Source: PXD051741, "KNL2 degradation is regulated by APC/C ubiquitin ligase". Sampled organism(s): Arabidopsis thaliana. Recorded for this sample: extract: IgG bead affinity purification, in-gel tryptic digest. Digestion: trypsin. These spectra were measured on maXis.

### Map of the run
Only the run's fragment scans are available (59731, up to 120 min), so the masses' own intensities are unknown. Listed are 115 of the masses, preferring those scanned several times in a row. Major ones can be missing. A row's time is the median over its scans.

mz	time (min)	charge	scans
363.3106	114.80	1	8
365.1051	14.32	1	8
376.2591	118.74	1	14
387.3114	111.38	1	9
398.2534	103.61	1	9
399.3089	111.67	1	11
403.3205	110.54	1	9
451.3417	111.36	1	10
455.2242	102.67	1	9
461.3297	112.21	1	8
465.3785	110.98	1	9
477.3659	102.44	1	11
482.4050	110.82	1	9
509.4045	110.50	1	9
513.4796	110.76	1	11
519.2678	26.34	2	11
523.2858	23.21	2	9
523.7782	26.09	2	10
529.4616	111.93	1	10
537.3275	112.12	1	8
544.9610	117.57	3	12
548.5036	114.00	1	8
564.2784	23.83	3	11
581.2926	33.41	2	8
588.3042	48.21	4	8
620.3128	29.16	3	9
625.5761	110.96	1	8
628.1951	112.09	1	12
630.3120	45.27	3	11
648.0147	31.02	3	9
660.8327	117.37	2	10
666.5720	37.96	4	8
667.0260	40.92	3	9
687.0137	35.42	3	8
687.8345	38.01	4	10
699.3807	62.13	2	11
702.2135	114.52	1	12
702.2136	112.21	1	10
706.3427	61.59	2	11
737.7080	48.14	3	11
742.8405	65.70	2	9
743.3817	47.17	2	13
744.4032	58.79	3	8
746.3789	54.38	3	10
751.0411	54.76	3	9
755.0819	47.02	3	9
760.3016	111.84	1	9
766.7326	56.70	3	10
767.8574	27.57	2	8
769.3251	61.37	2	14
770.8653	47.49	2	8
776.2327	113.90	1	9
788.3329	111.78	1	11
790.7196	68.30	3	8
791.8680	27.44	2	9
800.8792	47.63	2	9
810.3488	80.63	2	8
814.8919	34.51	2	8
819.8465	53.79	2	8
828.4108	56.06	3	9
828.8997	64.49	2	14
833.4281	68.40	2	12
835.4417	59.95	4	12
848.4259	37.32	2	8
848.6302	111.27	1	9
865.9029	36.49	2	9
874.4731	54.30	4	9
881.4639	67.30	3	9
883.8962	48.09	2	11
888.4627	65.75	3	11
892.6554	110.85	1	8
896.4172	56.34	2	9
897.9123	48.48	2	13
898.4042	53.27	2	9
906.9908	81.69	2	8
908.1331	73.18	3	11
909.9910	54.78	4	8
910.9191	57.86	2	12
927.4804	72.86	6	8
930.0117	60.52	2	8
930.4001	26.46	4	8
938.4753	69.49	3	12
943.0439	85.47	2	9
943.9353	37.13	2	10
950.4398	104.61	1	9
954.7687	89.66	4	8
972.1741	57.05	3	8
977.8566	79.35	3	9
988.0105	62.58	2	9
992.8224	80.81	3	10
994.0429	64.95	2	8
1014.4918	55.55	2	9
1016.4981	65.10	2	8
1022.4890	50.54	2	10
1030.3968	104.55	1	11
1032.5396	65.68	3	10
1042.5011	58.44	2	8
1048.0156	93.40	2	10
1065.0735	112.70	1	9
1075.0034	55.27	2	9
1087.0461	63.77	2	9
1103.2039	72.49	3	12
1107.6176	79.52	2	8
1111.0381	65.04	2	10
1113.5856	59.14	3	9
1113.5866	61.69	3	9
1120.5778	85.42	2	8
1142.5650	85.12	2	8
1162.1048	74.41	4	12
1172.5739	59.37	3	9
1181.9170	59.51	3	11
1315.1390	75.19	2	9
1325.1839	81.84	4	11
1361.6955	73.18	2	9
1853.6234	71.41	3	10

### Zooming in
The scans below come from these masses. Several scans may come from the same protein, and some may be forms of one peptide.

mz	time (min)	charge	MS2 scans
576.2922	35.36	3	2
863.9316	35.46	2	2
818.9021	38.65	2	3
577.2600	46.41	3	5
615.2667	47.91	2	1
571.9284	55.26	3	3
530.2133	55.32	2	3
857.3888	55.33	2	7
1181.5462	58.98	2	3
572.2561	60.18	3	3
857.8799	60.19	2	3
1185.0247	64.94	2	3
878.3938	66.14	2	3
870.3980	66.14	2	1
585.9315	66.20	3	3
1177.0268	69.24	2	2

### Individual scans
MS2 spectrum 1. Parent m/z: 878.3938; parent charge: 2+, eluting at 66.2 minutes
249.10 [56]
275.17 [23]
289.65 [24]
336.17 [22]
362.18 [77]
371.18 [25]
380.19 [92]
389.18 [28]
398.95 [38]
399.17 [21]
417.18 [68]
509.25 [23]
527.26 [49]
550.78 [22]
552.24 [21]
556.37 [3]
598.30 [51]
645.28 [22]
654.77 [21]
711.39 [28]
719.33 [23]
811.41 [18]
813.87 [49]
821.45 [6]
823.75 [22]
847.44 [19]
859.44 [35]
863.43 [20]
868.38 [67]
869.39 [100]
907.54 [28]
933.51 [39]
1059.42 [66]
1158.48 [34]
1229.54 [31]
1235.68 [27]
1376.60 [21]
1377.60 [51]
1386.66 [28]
Assigned peaks:
b2-18 249.10
b3-18 362.18
b3 380.19
b4-18 509.25
b4 527.26
y4 552.24
b5 598.30
b7 811.41
y13^2+ 813.87
precursor-18^2+ 869.39
y8 1059.42
y9 1158.48
y10 1229.54
y11 1376.60
Putative IDs:
1) (ac)-SHIFAVNMFDDFDR (good)

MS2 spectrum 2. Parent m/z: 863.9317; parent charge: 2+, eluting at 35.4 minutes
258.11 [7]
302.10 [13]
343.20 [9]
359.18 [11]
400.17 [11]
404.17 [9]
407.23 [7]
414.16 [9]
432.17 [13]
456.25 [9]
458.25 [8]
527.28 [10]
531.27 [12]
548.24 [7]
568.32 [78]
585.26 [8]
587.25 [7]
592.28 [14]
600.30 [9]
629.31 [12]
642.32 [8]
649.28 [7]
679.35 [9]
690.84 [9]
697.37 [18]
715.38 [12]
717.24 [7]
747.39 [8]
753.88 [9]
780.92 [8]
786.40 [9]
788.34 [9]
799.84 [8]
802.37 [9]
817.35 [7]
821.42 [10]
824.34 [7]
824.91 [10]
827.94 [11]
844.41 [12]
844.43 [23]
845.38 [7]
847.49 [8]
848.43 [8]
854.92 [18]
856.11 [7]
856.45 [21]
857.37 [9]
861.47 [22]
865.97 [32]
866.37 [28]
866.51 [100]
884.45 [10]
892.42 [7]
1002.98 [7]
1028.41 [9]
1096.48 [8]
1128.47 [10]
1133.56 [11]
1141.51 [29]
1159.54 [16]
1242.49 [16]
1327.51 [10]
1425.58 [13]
Assigned peaks:
b3 359.18
b4 458.25
y5 568.32
y6-18 679.35
y6 697.37
b6 715.38
b7 844.43
precursor-18^2+ 854.92
y9 1141.51
b9 1159.54
Putative IDs:
1) LMNVKEEWEPPQAR (firm)

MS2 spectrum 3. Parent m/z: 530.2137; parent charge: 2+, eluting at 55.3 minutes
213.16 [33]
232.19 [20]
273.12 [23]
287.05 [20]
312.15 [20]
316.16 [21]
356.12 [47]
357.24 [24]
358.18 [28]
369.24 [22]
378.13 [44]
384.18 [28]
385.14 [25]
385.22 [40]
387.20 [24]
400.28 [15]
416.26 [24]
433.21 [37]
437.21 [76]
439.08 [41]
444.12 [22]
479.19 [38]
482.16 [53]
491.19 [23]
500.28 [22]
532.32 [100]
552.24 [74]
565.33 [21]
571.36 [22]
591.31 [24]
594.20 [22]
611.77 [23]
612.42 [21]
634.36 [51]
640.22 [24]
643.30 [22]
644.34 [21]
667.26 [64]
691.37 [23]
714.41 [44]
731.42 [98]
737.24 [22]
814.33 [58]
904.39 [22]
Assigned peaks:
y2-17 273.12
y3 437.21
y4 552.24
y5 667.26
y6 814.33
Putative IDs:
1) NMFDDFDR (firm)

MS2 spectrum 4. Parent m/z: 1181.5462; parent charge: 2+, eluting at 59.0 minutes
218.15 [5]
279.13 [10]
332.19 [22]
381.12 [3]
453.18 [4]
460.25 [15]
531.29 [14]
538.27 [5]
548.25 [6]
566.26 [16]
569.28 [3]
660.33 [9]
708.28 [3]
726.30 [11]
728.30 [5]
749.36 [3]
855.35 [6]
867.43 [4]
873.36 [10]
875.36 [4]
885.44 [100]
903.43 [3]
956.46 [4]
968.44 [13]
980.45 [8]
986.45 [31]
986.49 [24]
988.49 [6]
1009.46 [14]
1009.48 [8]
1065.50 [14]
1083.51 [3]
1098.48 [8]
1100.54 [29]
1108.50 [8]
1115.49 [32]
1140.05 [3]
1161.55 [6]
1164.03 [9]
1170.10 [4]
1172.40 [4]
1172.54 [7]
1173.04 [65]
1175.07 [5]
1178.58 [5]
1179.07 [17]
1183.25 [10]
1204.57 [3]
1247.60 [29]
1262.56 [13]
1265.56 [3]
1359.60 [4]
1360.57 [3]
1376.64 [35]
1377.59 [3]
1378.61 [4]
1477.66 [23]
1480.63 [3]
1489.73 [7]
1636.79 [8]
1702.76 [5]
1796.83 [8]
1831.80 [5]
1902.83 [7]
Assigned peaks:
y2 218.15
y3 332.19
y4 460.25
y5 531.29
a5 538.27
b5-18 548.25
b5 566.26
y6 660.33
b6-18 708.28
b6 726.30
b7-18 855.35
y8-18 867.43
b7 873.36
y8 885.44
b8-18 968.44
y16^2+ 980.45
b8 986.45
y9 986.49
y18^2+ 1065.50
y10-17 1083.51
y10 1100.54
b9 1115.49
precursor-18^2+ 1172.54
precursor-17^2+ 1173.04
y11 1247.60
b10 1262.56
y12 1376.64
b12 1477.66
y13 1489.73
y14 1636.79
b14 1702.76
y15 1796.83
b15 1831.80
b16 1902.83
Putative IDs:
1) MTLGYC(cam)FIEFNTPQEAQNAK (firm)

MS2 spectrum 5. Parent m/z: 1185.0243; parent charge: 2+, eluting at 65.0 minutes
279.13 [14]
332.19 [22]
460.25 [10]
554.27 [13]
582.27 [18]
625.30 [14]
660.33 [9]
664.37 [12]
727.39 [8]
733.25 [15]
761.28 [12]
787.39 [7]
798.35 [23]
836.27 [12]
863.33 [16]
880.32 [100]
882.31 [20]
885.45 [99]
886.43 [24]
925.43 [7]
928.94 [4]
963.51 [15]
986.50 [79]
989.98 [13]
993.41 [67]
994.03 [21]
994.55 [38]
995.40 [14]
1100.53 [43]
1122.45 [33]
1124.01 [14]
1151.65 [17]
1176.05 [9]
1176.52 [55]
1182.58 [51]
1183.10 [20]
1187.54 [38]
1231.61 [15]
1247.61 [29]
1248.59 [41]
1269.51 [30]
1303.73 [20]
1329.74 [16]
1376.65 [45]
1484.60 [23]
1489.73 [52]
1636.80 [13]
Compared with scan 4, this peptide measures about 6.96 Da heavier. Recurring here: that scan's y6, y8, y9, y10, y11, y12, y13 and y14. Shifted by that mass: scan 4's b6 to 733.25, b7 to 880.32, b8 to 993.41, b9 to 1122.45, b10 to 1269.51.
Assigned peaks:
y3 332.19
y4 460.25
a5 554.27
b5 582.27
y6 660.33
b6 733.25
b7 880.32
y8 885.45
y9 986.50
b8 993.41
y10 1100.53
b9 1122.45
precursor-17^2+ 1176.52
y11 1247.61
b10 1269.51
y12 1376.65
b12 1484.60
y13 1489.73
y14 1636.80
Putative IDs:
1) M(ox)TLGYC(triox)FIEFNTPQEAQNAK (good)

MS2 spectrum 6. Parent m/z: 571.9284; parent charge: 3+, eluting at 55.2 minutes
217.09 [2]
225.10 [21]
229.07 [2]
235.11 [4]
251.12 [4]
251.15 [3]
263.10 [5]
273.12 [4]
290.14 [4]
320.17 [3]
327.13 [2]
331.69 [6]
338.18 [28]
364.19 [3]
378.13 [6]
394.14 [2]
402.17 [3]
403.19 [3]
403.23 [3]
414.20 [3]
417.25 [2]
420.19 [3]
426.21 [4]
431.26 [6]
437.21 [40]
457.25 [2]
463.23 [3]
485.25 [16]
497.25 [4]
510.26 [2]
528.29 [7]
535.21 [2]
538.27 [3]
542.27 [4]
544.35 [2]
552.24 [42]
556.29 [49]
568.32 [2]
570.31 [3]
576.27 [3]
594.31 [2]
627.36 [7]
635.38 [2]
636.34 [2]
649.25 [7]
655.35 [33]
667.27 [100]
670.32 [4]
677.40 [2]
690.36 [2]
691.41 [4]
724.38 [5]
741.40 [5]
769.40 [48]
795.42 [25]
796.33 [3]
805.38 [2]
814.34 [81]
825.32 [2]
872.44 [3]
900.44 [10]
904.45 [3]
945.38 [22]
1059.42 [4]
Relative to scan 1, the neutral mass is about 42.01 Da lighter. Recurring here: that scan's y4 and y8. Moved by the same mass: that scan's b3 to 338.18, b4 to 485.25, b5 to 556.29, b7 to 769.40.
Assigned peaks:
b2 225.10
int FD-28 235.11
int HI 251.15
int FD 263.10
y2-17 273.12
y2 290.14
b3-18 320.17
b3 338.18
int FDD 378.13
y3-17 420.19
y3 437.21
a4 457.25
b4 485.25
a5 528.29
y4-17 535.21
b5-18 538.27
y4 552.24
b5 556.29
a6 627.36
b6 655.35
y5 667.27
a7 741.40
b7 769.40
y6-18 796.33
y6 814.34
a8 872.44
b8 900.44
y7 945.38
y8 1059.42
Putative IDs:
1) SHIFAVNMFDDFDR (firm)

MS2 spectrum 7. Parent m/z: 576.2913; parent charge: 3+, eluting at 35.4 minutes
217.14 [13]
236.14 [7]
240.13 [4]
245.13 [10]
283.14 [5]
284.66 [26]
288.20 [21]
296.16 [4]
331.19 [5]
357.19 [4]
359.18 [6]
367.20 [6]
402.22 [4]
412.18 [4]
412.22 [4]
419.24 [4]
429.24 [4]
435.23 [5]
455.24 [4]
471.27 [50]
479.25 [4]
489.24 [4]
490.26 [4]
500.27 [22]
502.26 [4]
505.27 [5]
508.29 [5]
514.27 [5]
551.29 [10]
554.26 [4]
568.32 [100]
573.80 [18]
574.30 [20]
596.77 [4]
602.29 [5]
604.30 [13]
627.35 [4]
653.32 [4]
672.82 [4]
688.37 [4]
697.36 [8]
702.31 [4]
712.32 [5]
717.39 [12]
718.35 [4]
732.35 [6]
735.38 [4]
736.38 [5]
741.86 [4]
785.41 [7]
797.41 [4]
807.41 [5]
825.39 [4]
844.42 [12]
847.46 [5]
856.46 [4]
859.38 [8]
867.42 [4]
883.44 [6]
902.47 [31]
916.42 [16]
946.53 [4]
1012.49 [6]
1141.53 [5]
The same neutral mass as scan 2, at another charge and at about the same time. Shared peaks include that scan's b3, b7, y5, y6 and y9.
Assigned peaks:
a2 217.14
y4^2+ 236.14
b2 245.13
y5^2+ 284.66
y3-17 357.19
b3 359.18
y4 471.27
y5-17 551.29
y5 568.32
y6 697.36
b12-18^2+ 732.35
y12^2+ 741.86
b7 844.42
y7 883.44
y8 1012.49
y9 1141.53
Putative IDs:
1) LMNVKEEWEPPQAR (firm)

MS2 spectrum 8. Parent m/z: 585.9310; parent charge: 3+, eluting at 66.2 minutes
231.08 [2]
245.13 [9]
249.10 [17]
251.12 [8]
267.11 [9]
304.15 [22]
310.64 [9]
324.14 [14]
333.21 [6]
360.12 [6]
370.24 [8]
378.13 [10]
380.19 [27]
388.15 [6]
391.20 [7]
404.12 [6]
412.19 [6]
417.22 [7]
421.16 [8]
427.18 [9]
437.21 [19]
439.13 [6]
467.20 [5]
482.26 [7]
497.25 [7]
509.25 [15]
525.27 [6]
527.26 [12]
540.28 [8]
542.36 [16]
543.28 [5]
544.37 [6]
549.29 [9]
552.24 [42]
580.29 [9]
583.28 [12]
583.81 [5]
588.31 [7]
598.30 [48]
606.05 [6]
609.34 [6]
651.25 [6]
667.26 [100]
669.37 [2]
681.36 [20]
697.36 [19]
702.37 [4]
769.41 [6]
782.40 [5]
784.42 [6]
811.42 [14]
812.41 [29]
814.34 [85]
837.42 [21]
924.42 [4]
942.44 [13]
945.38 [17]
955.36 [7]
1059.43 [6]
Same neutral mass as scan 1, in a different charge state and at about the same time. The peaks in common include that scan's b3, b4, b5, b7, y4 and y8.
Assigned peaks:
b2-18 249.10
b2 267.11
int FDD 378.13
b3 380.19
y3 437.21
b4-18 509.25
b4 527.26
y4 552.24
b5-18 580.29
b5 598.30
y5 667.26
a6 669.37
b6 697.36
b7 811.42
y6 814.34
b8 942.44
y7 945.38
y8 1059.43
Putative IDs:
1) (ac)-SHIFAVNMFDDFDR (good)

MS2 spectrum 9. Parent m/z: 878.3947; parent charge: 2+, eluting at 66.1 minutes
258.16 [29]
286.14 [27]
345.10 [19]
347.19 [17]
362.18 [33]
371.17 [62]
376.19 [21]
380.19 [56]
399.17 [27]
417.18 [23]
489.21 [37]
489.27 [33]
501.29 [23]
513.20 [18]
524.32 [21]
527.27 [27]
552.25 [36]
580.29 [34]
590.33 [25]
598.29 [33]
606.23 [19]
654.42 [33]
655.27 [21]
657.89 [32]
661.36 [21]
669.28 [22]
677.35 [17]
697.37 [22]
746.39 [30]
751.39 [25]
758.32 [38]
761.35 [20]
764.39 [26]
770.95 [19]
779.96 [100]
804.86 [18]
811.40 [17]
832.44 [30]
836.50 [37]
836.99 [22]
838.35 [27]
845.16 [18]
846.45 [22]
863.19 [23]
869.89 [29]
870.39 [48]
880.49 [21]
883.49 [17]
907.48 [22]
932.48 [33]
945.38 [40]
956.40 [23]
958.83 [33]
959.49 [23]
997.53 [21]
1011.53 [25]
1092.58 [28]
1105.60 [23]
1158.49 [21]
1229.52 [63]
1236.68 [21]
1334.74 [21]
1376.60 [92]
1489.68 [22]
Same precursor as scan 1 and at about the same time. Recurring here: scan 1's b3, b4, b5, b7, y4, y9, y10 and y11.
Assigned peaks:
b3-18 362.18
b3 380.19
b4 527.27
y4 552.25
b5-18 580.29
b5 598.29
b6 697.37
y13-18^2+ 804.86
b7 811.40
precursor-17^2+ 869.89
precursor-17^2+ 13C 870.39
y7 945.38
y9 1158.49
y10 1229.52
y11 1376.60
y12 1489.68
Putative IDs:
1) (ac)-SHIFAVNMFDDFDR (fair)

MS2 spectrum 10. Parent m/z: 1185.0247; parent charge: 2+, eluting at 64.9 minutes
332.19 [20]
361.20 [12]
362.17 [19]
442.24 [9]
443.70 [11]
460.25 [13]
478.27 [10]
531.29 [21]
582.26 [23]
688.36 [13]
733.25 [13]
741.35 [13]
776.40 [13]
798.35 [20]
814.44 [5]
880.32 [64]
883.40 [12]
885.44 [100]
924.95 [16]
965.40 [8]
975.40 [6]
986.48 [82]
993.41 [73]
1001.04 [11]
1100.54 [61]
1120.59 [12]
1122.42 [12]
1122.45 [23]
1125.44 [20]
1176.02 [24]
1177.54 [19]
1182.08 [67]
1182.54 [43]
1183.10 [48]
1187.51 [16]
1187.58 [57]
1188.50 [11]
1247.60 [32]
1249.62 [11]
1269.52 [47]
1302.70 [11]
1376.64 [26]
Same precursor as scan 5 and at about the same time. Recurring here: scan 5's b10, y3, y4, y8, y9, y10, y11 and y12.
Assigned peaks:
y3 332.19
b3 362.17
y4-18 442.24
y4 460.25
y5 531.29
b5 582.26
b6 733.25
b7 880.32
y8 885.44
b8-18 975.40
y9 986.48
b8 993.41
y10 1100.54
b9 1122.45
precursor-18^2+ 1176.02
y11 1247.60
b10 1269.52
y12 1376.64
Putative IDs:
1) M(ox)TLGYC(triox)FIEFNTPQEAQNAK (good)

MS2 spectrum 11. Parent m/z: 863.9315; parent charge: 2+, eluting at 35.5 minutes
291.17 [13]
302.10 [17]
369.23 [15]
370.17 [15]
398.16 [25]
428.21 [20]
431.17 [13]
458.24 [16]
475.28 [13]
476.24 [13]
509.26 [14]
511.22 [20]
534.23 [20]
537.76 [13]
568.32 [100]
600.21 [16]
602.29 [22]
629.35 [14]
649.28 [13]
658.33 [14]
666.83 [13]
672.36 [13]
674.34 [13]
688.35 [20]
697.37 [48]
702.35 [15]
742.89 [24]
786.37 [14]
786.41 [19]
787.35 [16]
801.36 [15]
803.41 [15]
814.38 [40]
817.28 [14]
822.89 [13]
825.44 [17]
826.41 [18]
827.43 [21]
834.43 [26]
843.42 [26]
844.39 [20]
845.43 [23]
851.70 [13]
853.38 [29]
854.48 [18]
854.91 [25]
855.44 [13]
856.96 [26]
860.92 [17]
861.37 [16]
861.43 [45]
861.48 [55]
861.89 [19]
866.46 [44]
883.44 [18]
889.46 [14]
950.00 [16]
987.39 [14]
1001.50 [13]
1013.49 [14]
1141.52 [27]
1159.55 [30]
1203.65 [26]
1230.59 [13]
Same precursor as scan 2 and at about the same time. Recurring here: scan 2's b4, b9, y5, y6 and y9.
Assigned peaks:
b4 458.24
y5 568.32
y6 697.37
b7-18 826.41
precursor-18^2+ 854.91
y7 883.44
b8-17 1013.49
y9 1141.52
b9 1159.55
Putative IDs:
1) LMNVKEEWEPPQAR (fair)

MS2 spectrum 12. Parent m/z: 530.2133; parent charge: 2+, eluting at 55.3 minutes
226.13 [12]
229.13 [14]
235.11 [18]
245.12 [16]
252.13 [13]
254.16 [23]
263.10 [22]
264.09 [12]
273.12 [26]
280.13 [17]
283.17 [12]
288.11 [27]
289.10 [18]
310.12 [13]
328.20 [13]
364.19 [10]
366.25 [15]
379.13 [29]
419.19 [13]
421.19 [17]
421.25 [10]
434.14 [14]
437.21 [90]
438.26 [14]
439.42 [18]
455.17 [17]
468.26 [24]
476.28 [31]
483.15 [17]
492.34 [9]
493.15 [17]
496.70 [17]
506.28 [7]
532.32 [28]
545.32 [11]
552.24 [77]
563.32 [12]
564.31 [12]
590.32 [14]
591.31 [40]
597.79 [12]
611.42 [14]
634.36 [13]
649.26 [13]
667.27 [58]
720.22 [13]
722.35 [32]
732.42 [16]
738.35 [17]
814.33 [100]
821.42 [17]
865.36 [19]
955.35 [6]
The same precursor as scan 3 and at about the same time. Recurring here: scan 3's y3, y4, y5 and y6.
Assigned peaks:
y2-17 273.12
y3 437.21
y4 552.24
y5-18 649.26
y5 667.27
y6 814.33
Putative IDs:
1) NMFDDFDR (firm)

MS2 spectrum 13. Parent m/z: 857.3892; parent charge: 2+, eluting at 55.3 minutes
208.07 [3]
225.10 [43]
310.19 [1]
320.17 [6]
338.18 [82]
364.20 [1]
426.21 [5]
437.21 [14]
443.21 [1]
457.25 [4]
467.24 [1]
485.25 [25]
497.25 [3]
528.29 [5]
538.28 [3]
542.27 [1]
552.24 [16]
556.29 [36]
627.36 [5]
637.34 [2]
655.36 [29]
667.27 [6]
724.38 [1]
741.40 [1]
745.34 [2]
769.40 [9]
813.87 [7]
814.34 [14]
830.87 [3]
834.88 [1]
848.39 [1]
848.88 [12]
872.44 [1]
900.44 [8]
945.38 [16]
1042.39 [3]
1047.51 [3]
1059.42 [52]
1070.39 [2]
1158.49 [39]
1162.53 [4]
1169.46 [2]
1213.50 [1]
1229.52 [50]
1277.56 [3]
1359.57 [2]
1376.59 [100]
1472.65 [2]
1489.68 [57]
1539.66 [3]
Same neutral mass as scan 6, at another charge and at about the same time. Shared peaks include scan 6's b7, b8, y3, y4, y5, y6, y7 and y8.
Assigned peaks:
b2 225.10
a3 310.19
b3-18 320.17
b3 338.18
y3 437.21
a4 457.25
b4-18 467.24
b4 485.25
a5 528.29
b5-18 538.28
y4 552.24
b5 556.29
a6 627.36
b6-18 637.34
b6 655.36
y5 667.27
a7 741.40
y12^2+ 745.34
b7 769.40
y13^2+ 813.87
y6 814.34
precursor-18^2+ 848.39
precursor-17^2+ 848.88
a8 872.44
b8 900.44
y7 945.38
y8-17 1042.39
b9 1047.51
y8 1059.42
y9 1158.49
b10 1162.53
y10 1229.52
b11 1277.56
y11-17 1359.57
y11 1376.59
y12-17 1472.65
y12 1489.68
b13 1539.66
Putative IDs:
1) SHIFAVNMFDDFDR (firm)

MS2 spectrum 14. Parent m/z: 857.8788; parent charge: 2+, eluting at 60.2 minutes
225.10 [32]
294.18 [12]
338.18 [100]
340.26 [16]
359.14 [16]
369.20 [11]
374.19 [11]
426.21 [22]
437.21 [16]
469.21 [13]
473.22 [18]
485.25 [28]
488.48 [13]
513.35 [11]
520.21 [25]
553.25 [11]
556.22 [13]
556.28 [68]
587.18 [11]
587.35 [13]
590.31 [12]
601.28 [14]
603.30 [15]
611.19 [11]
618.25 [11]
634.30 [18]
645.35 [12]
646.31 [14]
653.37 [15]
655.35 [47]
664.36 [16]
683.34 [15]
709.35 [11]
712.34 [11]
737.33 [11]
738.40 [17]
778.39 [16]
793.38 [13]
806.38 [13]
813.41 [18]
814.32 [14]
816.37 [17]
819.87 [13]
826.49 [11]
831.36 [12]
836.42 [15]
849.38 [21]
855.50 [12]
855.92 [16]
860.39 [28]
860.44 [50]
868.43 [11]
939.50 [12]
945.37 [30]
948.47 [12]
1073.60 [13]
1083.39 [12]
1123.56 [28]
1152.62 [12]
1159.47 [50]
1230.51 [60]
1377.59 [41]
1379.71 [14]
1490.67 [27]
Against scan 13, the neutral mass is about 0.98 Da heavier. The peaks in common include that scan's b2, b3, b4, b5, b6, y3, y6 and y7. Moved by the same mass: scan 13's y9 to 1159.47, y10 to 1230.51, y11 to 1377.59, y12 to 1490.67.
Assigned peaks:
b2 225.10
b3 338.18
y3 437.21
b4 485.25
b5 556.28
b6 655.35
y12-17^2+ 737.33
y6 814.32
precursor-17^2+ 849.38
y7 945.37
y9 1159.47
y10 1230.51
y11 1377.59
y12 1490.67
Putative IDs:
1) SHIFAVN(deam)MFDDFDR (firm)

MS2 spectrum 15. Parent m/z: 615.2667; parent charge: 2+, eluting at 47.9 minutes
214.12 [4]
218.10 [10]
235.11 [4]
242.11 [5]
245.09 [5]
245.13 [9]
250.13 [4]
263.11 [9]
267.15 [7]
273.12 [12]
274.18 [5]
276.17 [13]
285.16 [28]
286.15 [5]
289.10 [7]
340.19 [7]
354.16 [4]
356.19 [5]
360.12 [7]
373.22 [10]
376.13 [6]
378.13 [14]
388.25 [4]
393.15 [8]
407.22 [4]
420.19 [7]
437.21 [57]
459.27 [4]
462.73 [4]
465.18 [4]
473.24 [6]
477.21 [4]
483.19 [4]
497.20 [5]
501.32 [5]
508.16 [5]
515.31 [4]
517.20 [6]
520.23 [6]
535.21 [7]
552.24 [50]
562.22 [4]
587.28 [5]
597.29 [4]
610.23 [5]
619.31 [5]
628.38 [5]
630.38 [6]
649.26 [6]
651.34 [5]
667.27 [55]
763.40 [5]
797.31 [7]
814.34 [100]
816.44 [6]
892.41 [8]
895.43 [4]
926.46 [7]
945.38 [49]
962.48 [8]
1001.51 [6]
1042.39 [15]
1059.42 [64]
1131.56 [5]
Compared with scan 3, the neutral mass is about 170.11 Da heavier. Shared peaks include scan 3's y3, y4, y5 and y6.
Assigned peaks:
y2-17 273.12
b3 285.16
int FDD 378.13
y3-17 420.19
y3 437.21
y4-17 535.21
y4 552.24
y5-18 649.26
y5 667.27
y6-17 797.31
y6 814.34
y7 945.38
y8-17 1042.39
y8 1059.42
Putative IDs:
1) AVNMFDDFDR (firm)

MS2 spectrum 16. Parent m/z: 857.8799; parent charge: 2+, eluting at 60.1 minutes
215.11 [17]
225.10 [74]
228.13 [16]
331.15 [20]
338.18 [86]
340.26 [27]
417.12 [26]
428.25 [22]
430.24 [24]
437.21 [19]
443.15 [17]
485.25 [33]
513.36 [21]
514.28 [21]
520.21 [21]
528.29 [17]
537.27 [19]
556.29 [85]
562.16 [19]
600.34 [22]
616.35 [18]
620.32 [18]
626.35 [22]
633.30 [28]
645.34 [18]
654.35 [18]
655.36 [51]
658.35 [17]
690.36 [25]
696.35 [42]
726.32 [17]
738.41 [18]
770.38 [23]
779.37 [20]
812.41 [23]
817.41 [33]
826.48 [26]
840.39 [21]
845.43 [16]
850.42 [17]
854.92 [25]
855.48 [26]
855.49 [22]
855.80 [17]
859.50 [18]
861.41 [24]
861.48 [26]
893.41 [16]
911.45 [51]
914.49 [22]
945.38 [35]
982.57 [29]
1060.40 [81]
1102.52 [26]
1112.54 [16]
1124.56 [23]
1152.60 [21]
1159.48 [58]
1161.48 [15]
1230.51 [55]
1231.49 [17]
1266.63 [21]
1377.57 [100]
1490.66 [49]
The same precursor as scan 14 and at about the same time. Recurring here: that scan's b5, b6, y3, y7, y9, y10, y11 and y12.
Assigned peaks:
b2 225.10
b3 338.18
y3 437.21
b4 485.25
b5 556.29
b6 655.36
b7 770.38
y7 945.38
y8 1060.40
y9 1159.48
y10 1230.51
y11 1377.57
y12 1490.66
Putative IDs:
1) SHIFAVN(deam)MFDDFDR (firm)

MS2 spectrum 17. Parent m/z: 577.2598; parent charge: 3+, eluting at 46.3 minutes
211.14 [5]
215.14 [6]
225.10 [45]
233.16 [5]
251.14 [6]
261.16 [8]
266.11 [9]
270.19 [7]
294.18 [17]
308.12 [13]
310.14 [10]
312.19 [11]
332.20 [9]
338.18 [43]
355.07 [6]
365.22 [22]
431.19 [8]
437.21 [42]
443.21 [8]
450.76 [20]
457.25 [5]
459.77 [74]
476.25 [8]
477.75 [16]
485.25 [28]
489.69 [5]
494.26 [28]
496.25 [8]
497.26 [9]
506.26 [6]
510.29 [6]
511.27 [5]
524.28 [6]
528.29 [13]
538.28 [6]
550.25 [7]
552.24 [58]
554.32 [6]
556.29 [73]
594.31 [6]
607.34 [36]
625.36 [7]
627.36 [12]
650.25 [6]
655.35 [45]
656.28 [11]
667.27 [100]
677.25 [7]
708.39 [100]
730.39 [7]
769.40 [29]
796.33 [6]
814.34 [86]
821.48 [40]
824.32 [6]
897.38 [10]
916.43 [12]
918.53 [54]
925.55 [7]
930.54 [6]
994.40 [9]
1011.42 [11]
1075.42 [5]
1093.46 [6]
Against scan 13, the neutral mass is about 15.99 Da heavier. The peaks in common include that scan's b4, b5, b6, b7, y3, y4, y5 and y6. Moved by the same mass: that scan's b8 to 916.43, y8 to 1075.42.
Assigned peaks:
b2 225.10
int IF-28 233.16
int IF 261.16
int IFA 332.20
b3 338.18
y3 437.21
a4 457.25
b4 485.25
a5 528.29
b5-18 538.28
y4 552.24
b5 556.29
b6 655.35
y5 667.27
b7 769.40
y6-18 796.33
y6 814.34
y7-64 897.38
b8 916.43
y8-64 1011.42
y8 1075.42
Putative IDs:
1) SHIFAVNM(ox)FDDFDR (firm)

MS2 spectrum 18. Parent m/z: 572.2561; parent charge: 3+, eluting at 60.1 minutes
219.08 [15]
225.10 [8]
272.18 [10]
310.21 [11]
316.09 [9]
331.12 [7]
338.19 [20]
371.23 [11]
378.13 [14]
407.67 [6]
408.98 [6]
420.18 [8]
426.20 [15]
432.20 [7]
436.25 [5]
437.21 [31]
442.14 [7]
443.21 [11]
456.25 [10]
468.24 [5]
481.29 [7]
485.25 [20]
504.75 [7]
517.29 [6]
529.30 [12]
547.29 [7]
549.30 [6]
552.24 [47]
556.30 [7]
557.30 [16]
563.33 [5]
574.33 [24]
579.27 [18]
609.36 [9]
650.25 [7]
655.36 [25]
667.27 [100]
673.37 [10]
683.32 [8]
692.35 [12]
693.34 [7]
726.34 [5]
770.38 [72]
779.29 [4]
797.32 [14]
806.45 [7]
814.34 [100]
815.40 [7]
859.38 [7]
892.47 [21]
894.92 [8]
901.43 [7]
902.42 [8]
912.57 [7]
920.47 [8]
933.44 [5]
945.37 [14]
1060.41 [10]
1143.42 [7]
Same neutral mass as scan 16, in a different charge state and at about the same time. The peaks in common include that scan's b3, b4, b6, b7, y3, y7 and y8.
Assigned peaks:
b3 338.19
int FDD 378.13
y6^2+ 407.67
y3 437.21
b4 485.25
y4 552.24
y5-17 650.25
b6 655.36
y5 667.27
b7 770.38
y6-17 797.32
y6 814.34
b8 901.43
y7 945.37
y8 1060.41
Putative IDs:
1) SHIFAVN(deam)MFDDFDR (firm)

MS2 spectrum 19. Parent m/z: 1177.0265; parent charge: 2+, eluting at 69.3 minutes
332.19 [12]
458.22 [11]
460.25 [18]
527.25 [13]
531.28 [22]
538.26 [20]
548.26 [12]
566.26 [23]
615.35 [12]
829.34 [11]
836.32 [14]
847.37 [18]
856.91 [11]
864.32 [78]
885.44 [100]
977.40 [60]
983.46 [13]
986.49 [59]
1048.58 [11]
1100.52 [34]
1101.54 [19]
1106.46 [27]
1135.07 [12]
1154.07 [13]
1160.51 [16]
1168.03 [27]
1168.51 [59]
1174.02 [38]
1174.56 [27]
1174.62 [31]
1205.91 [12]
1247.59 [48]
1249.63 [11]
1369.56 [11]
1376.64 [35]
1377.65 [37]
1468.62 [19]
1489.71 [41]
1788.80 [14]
Compared with scan 4, this peptide measures about 9.04 Da lighter. Shared peaks include scan 4's y4, y5, y8, y9, y10, y11, y12 and y13. Shifted by that mass: scan 4's b7 to 864.32, b8 to 977.40, b9 to 1106.46, b12 to 1468.62.
Assigned peaks:
y3 332.19
y4 460.25
y5 531.28
a5 538.26
b5-18 548.26
b5 566.26
a7 836.32
b7 864.32
y8 885.44
b8 977.40
y9 986.49
y10 1100.52
b9 1106.46
precursor-18^2+ 1168.03
precursor-17^2+ 1168.51
y11 1247.59
y12 1376.64
y12 13C 1377.65
b12 1468.62
y13 1489.71
Putative IDs:
1) MTLGYC(triox)FIEFNTPQEAQNAK (good)

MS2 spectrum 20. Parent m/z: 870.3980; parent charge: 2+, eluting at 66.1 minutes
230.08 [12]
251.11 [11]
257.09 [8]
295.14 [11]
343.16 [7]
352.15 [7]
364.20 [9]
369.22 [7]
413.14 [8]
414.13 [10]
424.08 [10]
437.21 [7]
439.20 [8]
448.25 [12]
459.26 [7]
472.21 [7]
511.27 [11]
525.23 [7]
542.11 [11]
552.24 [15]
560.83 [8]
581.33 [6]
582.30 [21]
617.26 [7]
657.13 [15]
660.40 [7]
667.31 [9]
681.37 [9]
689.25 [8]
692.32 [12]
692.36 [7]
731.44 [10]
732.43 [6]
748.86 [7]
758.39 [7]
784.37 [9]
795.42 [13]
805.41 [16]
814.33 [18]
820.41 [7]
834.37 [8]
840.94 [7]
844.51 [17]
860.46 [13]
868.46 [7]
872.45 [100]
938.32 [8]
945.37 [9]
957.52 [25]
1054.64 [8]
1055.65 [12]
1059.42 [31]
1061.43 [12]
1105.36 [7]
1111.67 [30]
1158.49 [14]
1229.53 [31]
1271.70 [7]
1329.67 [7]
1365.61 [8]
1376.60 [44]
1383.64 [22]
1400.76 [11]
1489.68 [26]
Compared with scan 13, the neutral mass is about 26.02 Da heavier. Recurring here: that scan's y4, y6, y7, y8, y9, y10, y11 and y12. Shifted by that mass: scan 13's b2 to 251.11, b3 to 364.20, b4 to 511.27, b5 to 582.30, b6 to 681.37.
Assigned peaks:
b2 251.11
b3 364.20
y3 437.21
b4 511.27
y4 552.24
b5 582.30
b6 681.37
b7 795.42
y6 814.33
y7 945.37
y8 1059.42
y9 1158.49
y10 1229.53
y11 1376.60
y12 1489.68
Putative IDs:
1) (+26)-SHIFAVNMFDDFDR (good)

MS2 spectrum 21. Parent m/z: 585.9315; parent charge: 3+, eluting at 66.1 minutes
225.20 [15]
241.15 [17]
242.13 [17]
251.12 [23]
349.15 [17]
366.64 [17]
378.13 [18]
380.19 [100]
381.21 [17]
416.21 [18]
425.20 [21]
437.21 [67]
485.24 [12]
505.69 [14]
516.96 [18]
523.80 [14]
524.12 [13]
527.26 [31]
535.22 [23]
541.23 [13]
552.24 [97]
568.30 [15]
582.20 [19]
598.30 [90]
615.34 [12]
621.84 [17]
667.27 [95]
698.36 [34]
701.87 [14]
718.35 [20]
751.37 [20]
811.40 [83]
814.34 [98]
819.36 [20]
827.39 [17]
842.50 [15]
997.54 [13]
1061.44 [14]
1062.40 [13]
The same neutral mass as scan 1, in a different charge state and at about the same time. Shared peaks include that scan's b3, b4, b5, b7 and y4.
Assigned peaks:
int FDD 378.13
b3 380.19
y3 437.21
b4 527.26
y4-17 535.22
y4 552.24
b5 598.30
y5 667.27
b7 811.40
y6 814.34
Putative IDs:
1) (ac)-SHIFAVNMFDDFDR (good)

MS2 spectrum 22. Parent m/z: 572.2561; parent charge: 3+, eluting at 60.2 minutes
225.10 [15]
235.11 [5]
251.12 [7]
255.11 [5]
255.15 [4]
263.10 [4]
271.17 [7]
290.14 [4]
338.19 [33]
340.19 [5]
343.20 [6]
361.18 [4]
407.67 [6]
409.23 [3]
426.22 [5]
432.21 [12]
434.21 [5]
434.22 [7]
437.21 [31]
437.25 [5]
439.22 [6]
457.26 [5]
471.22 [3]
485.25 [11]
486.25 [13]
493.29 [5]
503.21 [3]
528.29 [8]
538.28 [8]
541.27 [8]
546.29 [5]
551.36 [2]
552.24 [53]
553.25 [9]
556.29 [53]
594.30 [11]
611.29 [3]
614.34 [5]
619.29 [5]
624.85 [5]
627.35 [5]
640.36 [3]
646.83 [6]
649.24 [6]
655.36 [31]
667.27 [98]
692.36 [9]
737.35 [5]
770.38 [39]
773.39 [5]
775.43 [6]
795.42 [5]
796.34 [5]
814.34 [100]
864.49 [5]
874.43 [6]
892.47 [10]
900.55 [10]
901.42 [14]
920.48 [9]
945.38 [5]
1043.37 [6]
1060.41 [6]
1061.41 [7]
The same precursor as scan 18 and at about the same time. The peaks in common include that scan's b8, y3, y4, y5, y6, y6^2+, y7 and y8.
Assigned peaks:
b2 225.10
int FD-28 235.11
int FD 263.10
y2 290.14
b3 338.19
y6^2+ 407.67
y3 437.21
a4 457.26
b4 485.25
a5 528.29
b5-18 538.28
y4 552.24
b5 556.29
b6 655.36
y5 667.27
b7 770.38
y6 814.34
b8 901.42
y7 945.38
y8-17 1043.37
y8 1060.41
y8 13C 1061.41
Putative IDs:
1) SHIFAVN(deam)MFDDFDR (firm)

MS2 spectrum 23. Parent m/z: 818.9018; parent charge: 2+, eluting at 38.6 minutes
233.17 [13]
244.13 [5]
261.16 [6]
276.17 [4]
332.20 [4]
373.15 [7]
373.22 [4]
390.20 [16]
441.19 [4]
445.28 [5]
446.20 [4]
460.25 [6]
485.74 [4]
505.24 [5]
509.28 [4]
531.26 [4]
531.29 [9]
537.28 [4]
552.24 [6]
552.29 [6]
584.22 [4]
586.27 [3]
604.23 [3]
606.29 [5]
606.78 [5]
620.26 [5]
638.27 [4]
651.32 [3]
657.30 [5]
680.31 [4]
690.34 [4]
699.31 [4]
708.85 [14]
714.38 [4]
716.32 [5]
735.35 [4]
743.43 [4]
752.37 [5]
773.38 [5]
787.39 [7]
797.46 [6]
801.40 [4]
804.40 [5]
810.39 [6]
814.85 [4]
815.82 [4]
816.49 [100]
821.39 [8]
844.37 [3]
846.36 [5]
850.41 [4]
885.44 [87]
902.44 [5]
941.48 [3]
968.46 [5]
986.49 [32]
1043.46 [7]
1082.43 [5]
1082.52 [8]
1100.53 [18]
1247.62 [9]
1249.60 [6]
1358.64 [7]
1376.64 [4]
Compared with scan 4, the neutral mass is about 725.29 Da lighter. Shared peaks include that scan's y3, y4, y5, y8, y9, y10, y11 and y12. Moved by the same mass: scan 4's b8 to 261.16 (b2 here), b9 to 390.20 (b3 here), b10 to 537.28 (b4 here), b12 to 752.37 (b6 here).
Assigned peaks:
a2 233.17
b2 261.16
y3 332.20
b3 390.20
y4 460.25
a4 509.28
y5 531.29
b4 537.28
b5 651.32
y12-17^2+ 680.31
b6 752.37
precursor-17^2+ 810.39
y8 885.44
y9 986.49
y10-18 1082.52
y10 1100.53
y11 1247.62
y12-18 1358.64
y12 1376.64
Putative IDs:
1) FIEFNTPQEAQNAK (firm)

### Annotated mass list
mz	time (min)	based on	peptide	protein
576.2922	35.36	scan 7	LMNVKEEWEPPQAR	TIF3B1
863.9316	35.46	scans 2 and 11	LMNVKEEWEPPQAR	TIF3B1
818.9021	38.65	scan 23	FIEFNTPQEAQNAK	TIF3B1
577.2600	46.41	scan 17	SHIFAVNM(ox)FDDFDR	TIF3B1
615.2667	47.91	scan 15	AVNMFDDFDR	TIF3B1
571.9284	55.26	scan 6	SHIFAVNMFDDFDR	TIF3B1
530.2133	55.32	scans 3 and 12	NMFDDFDR	TIF3B1
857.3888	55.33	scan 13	SHIFAVNMFDDFDR	TIF3B1
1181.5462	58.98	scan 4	MTLGYC(cam)FIEFNTPQEAQNAK	TIF3B1
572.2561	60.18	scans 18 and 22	SHIFAVN(deam)MFDDFDR	TIF3B1
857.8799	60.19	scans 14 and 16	SHIFAVN(deam)MFDDFDR	TIF3B1
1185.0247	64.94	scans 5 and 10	M(ox)TLGYC(triox)FIEFNTPQEAQNAK	TIF3B1
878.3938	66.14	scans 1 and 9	(ac)-SHIFAVNMFDDFDR	TIF3B1
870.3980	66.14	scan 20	(+26)-SHIFAVNMFDDFDR	TIF3B1
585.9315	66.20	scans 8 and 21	(ac)-SHIFAVNMFDDFDR	TIF3B1
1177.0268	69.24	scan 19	MTLGYC(triox)FIEFNTPQEAQNAK	TIF3B1

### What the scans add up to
- Scans 1, 2, 3, 4, 5, 6, 7, 8, 10, 12, 13, 14, 15, 16, 17, 18, 19, 20, 21, 22 and 23: 6 peptides of Eukaryotic translation initiation factor 3 subunit B (TIF3B1, Q9C5Z1). These scans cover residues 103-122 and 133-160 of its 712 residues. Scans 9 and 11 may belong here too.